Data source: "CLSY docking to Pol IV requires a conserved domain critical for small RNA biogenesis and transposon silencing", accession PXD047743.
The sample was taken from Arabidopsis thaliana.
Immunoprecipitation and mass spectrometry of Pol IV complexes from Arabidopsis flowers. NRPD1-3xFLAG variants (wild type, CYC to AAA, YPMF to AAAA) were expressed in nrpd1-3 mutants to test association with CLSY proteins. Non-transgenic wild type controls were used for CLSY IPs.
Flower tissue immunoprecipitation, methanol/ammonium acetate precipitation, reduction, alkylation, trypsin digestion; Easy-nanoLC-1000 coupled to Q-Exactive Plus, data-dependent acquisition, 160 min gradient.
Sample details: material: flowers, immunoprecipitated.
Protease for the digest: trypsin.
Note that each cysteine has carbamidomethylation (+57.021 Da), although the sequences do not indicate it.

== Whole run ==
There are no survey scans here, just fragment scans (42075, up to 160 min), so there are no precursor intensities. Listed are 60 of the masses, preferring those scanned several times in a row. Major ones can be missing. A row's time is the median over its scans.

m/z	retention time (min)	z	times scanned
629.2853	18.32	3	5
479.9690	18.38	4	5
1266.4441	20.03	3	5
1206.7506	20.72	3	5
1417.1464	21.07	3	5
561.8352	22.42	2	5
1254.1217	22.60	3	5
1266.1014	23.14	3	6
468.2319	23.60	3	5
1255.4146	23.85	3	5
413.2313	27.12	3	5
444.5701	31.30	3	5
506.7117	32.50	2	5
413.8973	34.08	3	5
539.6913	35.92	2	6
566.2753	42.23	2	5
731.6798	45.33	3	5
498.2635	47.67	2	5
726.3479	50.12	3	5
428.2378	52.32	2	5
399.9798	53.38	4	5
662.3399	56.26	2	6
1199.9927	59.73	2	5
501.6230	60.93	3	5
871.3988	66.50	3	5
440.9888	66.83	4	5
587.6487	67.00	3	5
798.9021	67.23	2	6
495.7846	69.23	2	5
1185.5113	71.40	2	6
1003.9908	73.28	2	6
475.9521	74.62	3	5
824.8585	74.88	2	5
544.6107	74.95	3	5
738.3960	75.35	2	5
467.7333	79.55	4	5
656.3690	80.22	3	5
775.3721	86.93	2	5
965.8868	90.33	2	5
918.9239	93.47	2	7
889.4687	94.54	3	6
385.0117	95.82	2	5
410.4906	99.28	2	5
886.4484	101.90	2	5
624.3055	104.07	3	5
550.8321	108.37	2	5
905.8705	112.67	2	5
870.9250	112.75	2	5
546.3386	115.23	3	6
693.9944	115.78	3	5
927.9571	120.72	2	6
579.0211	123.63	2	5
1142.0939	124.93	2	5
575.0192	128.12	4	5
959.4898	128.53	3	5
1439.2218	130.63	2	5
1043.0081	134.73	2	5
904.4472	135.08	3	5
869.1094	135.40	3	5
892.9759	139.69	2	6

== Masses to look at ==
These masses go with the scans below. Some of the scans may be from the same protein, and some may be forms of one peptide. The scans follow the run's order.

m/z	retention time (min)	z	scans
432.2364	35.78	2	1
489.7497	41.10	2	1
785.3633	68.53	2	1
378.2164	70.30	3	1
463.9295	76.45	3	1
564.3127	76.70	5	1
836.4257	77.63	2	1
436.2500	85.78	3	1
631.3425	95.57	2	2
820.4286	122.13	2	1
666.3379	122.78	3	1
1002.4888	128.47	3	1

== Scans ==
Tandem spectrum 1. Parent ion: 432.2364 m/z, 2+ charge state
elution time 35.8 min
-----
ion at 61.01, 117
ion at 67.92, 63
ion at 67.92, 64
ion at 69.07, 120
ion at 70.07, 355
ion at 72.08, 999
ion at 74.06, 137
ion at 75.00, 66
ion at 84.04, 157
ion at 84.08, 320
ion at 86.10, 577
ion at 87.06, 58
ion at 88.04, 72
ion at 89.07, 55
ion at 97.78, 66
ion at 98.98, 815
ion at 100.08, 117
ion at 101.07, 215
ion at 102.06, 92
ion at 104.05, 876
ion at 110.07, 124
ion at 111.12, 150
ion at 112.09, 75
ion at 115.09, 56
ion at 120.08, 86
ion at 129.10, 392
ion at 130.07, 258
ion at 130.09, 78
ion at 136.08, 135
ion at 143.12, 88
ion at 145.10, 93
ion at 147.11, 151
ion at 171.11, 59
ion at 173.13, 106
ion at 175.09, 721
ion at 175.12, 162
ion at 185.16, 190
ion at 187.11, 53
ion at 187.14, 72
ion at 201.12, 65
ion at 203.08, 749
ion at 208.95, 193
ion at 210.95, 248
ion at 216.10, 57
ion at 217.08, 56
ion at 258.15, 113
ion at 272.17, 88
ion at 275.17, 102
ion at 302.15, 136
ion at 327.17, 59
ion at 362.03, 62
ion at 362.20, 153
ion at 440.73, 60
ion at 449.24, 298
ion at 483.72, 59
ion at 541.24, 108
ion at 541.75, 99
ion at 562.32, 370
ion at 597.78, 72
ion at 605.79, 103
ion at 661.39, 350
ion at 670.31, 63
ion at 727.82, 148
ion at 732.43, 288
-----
Candidate: MAVLSSQK
Probability: 0.99
Also possible: none in contention
Source protein: Potassium transporter 4 (POT4, Q9LD18)
Peak assignments:
72.08: imm V
104.05: imm M
203.08: b2
175.09: a2
86.10: imm L/I
129.10: y1-H2O
562.32: y5
661.39: y6
84.08: imm K-NH3
449.24: y4
732.43: y7
101.07: imm Q
84.04: imm Q-NH3
362.20: y3
147.11: y1
302.15: b3
258.15: y2-NH3
173.13: LS-CO internal
275.17: y2
143.12: AV-CO internal
130.09: y1-NH3
201.12: LS internal
171.11: AV internal
216.10: SQ internal

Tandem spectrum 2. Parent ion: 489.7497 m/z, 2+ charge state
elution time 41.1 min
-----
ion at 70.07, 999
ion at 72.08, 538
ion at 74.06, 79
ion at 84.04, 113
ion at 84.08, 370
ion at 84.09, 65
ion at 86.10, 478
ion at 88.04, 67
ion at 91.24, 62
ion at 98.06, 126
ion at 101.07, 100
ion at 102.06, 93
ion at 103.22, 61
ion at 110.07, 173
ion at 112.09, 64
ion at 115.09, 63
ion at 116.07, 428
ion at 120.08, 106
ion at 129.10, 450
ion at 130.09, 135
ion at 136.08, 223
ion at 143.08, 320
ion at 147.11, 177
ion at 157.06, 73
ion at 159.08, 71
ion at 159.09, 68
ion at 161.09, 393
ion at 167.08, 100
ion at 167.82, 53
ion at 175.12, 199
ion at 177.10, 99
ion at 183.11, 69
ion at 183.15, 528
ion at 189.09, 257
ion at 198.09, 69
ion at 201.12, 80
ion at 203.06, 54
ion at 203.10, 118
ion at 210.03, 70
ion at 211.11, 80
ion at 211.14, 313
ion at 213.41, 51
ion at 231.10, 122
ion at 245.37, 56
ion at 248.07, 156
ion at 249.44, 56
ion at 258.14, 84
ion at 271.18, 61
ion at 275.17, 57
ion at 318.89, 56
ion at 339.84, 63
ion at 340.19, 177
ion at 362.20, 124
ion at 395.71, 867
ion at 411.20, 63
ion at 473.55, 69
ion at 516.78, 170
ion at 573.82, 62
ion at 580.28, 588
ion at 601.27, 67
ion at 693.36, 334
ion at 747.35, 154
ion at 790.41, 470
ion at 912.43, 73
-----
Candidate: STPLSMSQK
Probability: 0.99
Also possible: none in contention
Source protein: Protein FATTY ACID EXPORT 2, chloroplastic (FAX2, Q94A32)
Peak assignments:
70.07: imm P
395.71: y7++
580.28: y5
183.15: PL-CO internal
86.10: imm L/I
790.41: y7
129.10: y1-H2O
161.09: a2
84.08: imm K-NH3
693.36: y6
211.14: PL internal
189.09: b2
147.11: y1
130.09: y1-NH3
362.20: y3
84.04: imm Q-NH3
101.07: imm Q
258.14: a3
201.12: LS internal
74.06: imm T
183.11: LS-H2O internal
275.17: y2

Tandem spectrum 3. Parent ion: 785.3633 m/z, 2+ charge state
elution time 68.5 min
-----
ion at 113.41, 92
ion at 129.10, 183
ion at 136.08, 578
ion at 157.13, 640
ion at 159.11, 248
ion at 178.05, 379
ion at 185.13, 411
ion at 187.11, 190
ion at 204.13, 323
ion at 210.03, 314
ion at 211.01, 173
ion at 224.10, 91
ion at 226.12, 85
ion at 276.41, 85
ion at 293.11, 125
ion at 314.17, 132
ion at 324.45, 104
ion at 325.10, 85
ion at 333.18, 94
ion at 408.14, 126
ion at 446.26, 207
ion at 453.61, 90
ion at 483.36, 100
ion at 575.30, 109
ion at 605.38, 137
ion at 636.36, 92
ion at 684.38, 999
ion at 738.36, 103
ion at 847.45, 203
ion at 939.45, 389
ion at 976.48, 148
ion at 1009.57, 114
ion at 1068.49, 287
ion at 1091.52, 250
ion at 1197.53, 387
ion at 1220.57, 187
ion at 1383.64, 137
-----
Candidate: SVYEDEYPQGQVR
Probability: 0.99
Also possible: none in contention
Source protein: Potassium transporter 4 (POT4, Q9LD18)
Peak assignments:
684.38: y6
136.08: imm Y
1091.52: y9
159.11: a2
847.45: y7
187.11: b2
1220.57: y10
976.48: y8
1383.64: y11
408.14: YED internal

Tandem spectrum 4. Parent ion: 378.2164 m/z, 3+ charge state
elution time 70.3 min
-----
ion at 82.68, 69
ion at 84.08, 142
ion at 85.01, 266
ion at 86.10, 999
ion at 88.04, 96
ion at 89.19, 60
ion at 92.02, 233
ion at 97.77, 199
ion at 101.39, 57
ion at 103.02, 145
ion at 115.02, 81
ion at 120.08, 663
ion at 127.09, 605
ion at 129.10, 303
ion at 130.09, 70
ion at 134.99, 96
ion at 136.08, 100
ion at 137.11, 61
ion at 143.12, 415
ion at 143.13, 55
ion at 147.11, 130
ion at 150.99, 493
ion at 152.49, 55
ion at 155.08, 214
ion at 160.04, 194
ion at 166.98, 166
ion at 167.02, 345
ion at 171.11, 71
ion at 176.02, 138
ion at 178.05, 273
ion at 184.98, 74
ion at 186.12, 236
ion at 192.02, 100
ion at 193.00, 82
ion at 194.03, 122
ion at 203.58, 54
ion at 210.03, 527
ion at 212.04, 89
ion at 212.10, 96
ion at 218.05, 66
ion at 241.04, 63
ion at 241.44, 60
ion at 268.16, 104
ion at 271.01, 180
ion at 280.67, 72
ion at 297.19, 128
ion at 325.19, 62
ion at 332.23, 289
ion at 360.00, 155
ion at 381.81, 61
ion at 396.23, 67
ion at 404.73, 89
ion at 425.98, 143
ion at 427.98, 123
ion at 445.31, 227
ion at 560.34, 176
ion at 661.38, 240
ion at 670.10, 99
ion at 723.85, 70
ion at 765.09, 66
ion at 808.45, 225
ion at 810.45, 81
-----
Candidate: GPGLFTDIGKK
Probability: 0.99
Also possible: none in contention
Source protein: Mitochondrial outer membrane protein porin 2 (VDAC2, Q9FJX3)
Peak assignments:
86.10: imm L/I
120.08: imm F
127.09: a2
129.10: y1-H2O
332.23: y3
661.38: y6
445.31: y4
808.45: y7
155.08: b2
560.34: y5
84.08: imm K-NH3
147.11: y1
297.19: a4
268.16: PGL internal
88.04: imm D
212.10: b3
404.73: y7++
280.67: y5++
130.09: y1-NH3
325.19: b4

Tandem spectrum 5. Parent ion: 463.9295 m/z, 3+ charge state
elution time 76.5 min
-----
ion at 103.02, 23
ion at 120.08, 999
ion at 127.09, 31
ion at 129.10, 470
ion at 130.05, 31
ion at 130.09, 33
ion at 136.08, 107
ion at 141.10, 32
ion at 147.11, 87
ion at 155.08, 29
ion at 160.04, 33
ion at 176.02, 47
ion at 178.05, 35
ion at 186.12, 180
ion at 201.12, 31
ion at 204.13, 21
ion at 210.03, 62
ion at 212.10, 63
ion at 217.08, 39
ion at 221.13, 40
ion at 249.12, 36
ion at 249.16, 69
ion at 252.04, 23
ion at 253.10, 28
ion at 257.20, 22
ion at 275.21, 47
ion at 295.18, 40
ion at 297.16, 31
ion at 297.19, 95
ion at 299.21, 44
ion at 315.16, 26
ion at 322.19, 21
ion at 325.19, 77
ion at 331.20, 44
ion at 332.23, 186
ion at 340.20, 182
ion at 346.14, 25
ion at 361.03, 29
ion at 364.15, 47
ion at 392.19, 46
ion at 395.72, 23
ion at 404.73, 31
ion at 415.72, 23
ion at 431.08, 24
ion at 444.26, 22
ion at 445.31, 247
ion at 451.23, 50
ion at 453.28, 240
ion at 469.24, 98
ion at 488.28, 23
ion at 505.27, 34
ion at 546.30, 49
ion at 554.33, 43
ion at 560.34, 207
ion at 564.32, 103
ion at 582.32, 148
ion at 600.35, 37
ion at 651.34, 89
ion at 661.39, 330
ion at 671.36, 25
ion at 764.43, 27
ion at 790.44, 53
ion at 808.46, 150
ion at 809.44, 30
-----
Compared with scan 4, this peptide measures about 257.14 Da heavier. Recurring here: that scan's y1, y3, y4, y5, y6, y7 and y7++. Moved by the same mass: scan 4's b3 to 469.24 (b5 here), b4 to 582.32 (b6 here).
Candidate: (+42.01)-SKGPGLFTDIGKK
Probability: 0.99
Also possible: none in contention
Source protein: Mitochondrial outer membrane protein porin 2 (VDAC2, Q9FJX3)
Peak assignments:
120.08: imm F
129.10: y1-H2O
661.39: y6
445.31: y4
560.34: y5
332.23: y3
340.20: KGPG internal
186.12: KG internal
808.46: y7
582.32: b6
564.32: b6-H2O
469.24: b5
147.11: y1
325.19: GPGL internal
212.10: GPG internal
790.44: y7-H2O
451.23: b5-H2O
275.21: y2
364.15: FTD internal
331.20: y6++
299.21: IGK internal
554.33: a6
221.13: FT-CO internal
217.08: TD internal
249.12: FT internal
130.09: y1-NH3
297.16: b3-H2O
127.09: GP-CO internal
130.05: b1
404.73: y7++
155.08: GP internal
315.16: b3
346.14: FTD-H2O internal
415.72: b8++
395.72: y7-H2O++
257.20: y2-H2O
322.19: y6-H2O++

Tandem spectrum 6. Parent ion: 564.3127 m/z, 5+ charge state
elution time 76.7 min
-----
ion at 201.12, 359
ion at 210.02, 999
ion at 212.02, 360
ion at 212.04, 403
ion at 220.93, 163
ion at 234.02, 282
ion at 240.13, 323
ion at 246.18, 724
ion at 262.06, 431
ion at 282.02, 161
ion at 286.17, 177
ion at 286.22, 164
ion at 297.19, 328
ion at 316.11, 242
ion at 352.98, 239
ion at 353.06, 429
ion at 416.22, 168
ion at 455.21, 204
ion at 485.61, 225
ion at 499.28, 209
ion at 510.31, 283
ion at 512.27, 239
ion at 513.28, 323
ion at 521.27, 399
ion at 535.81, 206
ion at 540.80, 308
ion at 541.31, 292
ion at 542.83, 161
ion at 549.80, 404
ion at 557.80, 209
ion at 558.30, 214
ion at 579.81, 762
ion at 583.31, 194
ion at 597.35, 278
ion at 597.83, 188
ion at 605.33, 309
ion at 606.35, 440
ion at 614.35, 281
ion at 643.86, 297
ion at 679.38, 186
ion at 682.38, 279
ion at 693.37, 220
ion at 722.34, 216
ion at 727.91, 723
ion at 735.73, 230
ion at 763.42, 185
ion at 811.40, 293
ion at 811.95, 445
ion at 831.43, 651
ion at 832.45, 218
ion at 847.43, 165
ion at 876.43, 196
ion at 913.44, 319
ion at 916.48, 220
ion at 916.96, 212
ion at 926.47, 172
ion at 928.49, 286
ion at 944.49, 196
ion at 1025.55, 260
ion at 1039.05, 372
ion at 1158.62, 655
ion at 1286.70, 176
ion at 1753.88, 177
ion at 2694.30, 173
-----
Candidate: ALTVVEKPVEEPAPAKPASASLDRDVK
Probability: 0.90
Also possible: none in contention
Source protein: Uncharacterized protein At3g61260 (At3g61260, Q9M2D8)
Peak assignments:
579.81: y11++
246.18: y2
727.91: y14++
1158.62: y11
811.95: y16++
1039.05: y20++
297.19: PAK internal
240.13: APA internal
643.86: y12++
682.38: b13++
735.73: y21+++
485.61: y14+++
832.45: y7
455.21: PVEE internal
679.38: y13++
763.42: y15++
286.17: b3
1286.70: y12

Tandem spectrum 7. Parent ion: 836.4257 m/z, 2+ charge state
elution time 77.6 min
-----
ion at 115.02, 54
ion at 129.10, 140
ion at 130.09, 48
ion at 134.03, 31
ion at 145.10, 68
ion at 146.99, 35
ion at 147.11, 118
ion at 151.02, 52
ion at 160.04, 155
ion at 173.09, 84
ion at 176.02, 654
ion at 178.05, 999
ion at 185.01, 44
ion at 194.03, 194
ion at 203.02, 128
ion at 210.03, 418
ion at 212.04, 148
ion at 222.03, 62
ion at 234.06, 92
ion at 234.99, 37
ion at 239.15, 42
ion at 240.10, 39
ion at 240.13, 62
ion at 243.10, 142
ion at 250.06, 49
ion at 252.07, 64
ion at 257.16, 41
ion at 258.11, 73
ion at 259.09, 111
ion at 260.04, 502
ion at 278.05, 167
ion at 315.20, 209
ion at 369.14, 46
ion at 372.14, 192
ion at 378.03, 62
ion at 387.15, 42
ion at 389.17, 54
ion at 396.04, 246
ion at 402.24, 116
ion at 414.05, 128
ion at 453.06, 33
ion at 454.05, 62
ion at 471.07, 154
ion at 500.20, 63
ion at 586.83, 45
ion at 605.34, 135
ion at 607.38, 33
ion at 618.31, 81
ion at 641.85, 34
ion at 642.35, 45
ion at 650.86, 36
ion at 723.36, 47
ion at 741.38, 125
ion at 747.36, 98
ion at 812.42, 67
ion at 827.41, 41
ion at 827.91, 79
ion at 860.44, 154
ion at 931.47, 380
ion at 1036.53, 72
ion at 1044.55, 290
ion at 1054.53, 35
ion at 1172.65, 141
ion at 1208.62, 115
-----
Candidate: (+42.01)-AEEQKIALESESPAK
Probability: 0.99
Also possible: none in contention
Source protein: Uncharacterized protein At3g61260 (At3g61260, Q9M2D8)
Peak assignments:
931.47: y9
1044.55: y10
315.20: y3
372.14: b3
860.44: y8
243.10: b2
1172.65: y11
129.10: y1-H2O
741.38: b6
147.11: y1
402.24: y4
747.36: y7
618.31: y6
827.91: prec-NH3++
1036.53: b9-H2O
812.42: b7
500.20: b4
130.09: y1-NH3
723.36: b6-H2O
369.14: EEQ-H2O internal
586.83: y11++
642.35: y12-NH3++
387.15: EEQ internal
650.86: y12++
1054.53: b9
641.85: y12-H2O++

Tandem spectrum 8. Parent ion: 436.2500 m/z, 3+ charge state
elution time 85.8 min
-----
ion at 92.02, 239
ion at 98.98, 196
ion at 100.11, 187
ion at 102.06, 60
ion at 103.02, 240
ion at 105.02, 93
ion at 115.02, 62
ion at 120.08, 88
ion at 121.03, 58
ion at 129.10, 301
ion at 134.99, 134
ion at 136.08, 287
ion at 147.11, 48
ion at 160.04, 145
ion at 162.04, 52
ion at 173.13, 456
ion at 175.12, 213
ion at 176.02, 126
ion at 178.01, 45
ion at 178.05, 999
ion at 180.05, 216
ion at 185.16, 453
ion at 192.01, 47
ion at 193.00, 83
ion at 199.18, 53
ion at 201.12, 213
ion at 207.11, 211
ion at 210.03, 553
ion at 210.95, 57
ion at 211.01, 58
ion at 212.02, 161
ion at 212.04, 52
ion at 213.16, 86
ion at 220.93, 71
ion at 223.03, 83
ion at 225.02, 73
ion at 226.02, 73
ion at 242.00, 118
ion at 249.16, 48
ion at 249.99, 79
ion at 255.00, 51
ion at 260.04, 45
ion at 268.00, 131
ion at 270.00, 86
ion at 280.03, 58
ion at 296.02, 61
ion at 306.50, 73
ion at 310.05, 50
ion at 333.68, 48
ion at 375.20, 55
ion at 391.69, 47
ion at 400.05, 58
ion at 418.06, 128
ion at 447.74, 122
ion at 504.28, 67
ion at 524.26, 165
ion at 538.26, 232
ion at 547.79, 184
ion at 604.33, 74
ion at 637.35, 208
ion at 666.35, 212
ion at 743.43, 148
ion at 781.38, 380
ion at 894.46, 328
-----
Candidate: VLSIIDKYAER
Probability: 0.99
Also possible: none in contention
Source protein: ATPase 2, plasma membrane-type (AHA2, P19456)
Peak assignments:
185.16: a2
781.38: y6
894.46: y7
136.08: imm Y
538.26: y4
175.12: y1
666.35: y5
547.79: y9++
447.74: y7++
213.16: b2
604.33: y10++
504.28: y8++
102.06: imm E
375.20: y3
333.68: y5++

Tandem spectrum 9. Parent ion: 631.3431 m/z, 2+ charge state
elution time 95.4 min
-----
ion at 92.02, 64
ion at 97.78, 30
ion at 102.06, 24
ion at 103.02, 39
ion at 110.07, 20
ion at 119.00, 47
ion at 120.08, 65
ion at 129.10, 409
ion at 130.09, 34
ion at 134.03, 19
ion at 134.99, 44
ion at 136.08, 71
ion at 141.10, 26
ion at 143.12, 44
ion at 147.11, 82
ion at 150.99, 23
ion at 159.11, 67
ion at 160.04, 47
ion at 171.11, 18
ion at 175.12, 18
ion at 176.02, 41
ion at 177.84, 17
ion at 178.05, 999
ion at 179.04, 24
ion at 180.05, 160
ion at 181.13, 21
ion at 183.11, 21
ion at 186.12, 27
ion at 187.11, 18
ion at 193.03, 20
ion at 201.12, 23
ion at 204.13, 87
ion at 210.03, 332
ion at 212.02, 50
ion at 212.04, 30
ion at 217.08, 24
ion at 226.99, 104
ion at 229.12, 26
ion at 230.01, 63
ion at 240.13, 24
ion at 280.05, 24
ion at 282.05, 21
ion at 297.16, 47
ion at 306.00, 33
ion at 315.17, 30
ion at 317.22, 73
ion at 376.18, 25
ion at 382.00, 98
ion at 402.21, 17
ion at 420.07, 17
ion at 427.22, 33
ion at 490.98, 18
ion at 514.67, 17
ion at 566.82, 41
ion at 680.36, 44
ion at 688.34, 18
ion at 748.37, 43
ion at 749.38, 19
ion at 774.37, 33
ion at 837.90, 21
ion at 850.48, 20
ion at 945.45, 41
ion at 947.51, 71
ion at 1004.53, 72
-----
Against scan 5, the neutral mass is about 128.10 Da lighter. Shared peaks include that scan's b3 and y1. Shifted by that mass: that scan's y3 to 204.13 (y2 here), y4 to 317.22 (y3 here), y7 to 680.36 (y6 here).
Candidate: (+42.01)-SKGPGLFTDIGK
Probability: 0.99
Also possible: none in contention
Source protein: Mitochondrial outer membrane protein porin 2 (VDAC2, Q9FJX3)
Peak assignments:
129.10: y1-H2O
204.13: y2
147.11: y1
317.22: y3
1004.53: y10
947.51: y9
120.08: imm F
297.16: b3-H2O
680.36: y6
566.82: y11++
945.45: b9
130.09: y1-NH3
315.17: b3
186.12: y2-H2O
102.06: a1
240.13: b2-H2O
850.48: y8
187.11: y2-NH3

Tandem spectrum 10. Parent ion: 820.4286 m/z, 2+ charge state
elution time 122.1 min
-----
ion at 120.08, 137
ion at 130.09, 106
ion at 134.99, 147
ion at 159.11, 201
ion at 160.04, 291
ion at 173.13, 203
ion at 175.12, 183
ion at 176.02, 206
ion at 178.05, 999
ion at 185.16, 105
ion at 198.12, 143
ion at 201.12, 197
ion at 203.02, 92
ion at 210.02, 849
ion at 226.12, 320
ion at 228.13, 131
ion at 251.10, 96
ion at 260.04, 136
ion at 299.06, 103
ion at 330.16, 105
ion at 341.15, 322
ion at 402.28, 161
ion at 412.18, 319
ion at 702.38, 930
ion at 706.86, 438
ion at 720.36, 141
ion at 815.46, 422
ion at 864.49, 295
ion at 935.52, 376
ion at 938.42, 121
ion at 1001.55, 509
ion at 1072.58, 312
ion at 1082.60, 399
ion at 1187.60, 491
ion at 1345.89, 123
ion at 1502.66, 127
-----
Candidate: LNPQDAWLPITESR
Probability: 0.99
Also possible: none in contention
Source protein: Lysine histidine transporter-like 8 (AATL1, Q9SX98)
Peak assignments:
702.38: y6
1187.60: y10
706.86: y12++
815.46: y7
341.15: PQD internal
412.18: PQDA internal
1072.58: y9
175.12: y1
228.13: b2

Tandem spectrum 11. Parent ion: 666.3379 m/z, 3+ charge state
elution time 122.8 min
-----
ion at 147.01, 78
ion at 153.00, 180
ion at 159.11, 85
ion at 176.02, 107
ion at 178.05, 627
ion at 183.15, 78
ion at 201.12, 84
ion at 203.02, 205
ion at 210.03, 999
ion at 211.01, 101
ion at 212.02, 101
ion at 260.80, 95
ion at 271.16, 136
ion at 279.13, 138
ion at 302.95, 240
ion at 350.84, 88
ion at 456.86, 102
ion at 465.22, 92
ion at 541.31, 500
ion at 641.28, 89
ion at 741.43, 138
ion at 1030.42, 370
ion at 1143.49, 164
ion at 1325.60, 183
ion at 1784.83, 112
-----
Candidate: (+42.01)-MDERPETELISIPATPR
Probability: 0.90
Also possible: none in contention
Source protein: Lysine histidine transporter-like 8 (AATL1, Q9SX98)
Peak assignments:
541.31: y5
1030.42: b8
1325.60: b11-H2O
1143.49: b9
741.43: y7
271.16: y5++

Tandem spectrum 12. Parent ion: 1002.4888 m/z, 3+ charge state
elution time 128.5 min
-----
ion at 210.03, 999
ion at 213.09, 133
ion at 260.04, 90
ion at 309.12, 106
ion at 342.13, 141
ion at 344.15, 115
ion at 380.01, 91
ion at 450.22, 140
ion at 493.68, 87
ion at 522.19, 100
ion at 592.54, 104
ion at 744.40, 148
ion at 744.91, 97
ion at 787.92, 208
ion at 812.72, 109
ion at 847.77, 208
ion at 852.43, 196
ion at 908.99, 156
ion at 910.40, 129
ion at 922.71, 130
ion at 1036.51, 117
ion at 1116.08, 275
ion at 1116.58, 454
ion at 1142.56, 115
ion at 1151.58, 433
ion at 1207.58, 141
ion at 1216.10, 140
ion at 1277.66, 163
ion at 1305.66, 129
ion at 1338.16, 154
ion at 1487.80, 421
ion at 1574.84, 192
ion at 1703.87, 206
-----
Candidate: unidentified
Part of the spectrum fits: ETESQQAGEDLLESPLLQEEKSIDSTK/3 at m/z 1002.16, with y4 450.22, y9 1036.51, y11 1277.66, y13 1487.80, y14 1574.84, y15 1703.87

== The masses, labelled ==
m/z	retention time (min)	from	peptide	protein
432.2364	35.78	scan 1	MAVLSSQK	POT4
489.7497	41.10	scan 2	STPLSMSQK	FAX2
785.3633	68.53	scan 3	SVYEDEYPQGQVR	POT4
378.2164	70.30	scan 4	GPGLFTDIGKK	VDAC2
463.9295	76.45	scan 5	(+42.01)-SKGPGLFTDIGKK	VDAC2
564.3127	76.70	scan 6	ALTVVEKPVEEPAPAKPASASLDRDVK	At3g61260
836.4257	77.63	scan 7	(+42.01)-AEEQKIALESESPAK	At3g61260
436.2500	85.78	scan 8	VLSIIDKYAER	AHA2
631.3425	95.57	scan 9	(+42.01)-SKGPGLFTDIGK	VDAC2
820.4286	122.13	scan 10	LNPQDAWLPITESR	AATL1
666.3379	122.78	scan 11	(+42.01)-MDERPETELISIPATPR	AATL1
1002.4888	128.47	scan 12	no label	-

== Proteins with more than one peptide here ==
- Scans 1 and 3: 2 peptides of Potassium transporter 4 (POT4, Q9LD18). These scans cover residues 644-651 and 686-698 of its 789 residues.
- Scans 4, 5 and 9: 3 peptides of Mitochondrial outer membrane protein porin 2 (VDAC2, Q9FJX3). These scans cover residues 2-14 of its 276 residues.
- Scans 6 and 7: 2 peptides of Uncharacterized protein At3g61260 (At3g61260, Q9M2D8). These scans cover residues 2-16 and 68-94 of its 212 residues.
- Scans 10 and 11: 2 peptides of Lysine histidine transporter-like 8 (AATL1, Q9SX98). These scans cover residues 1-17 and 81-94 of its 519 residues.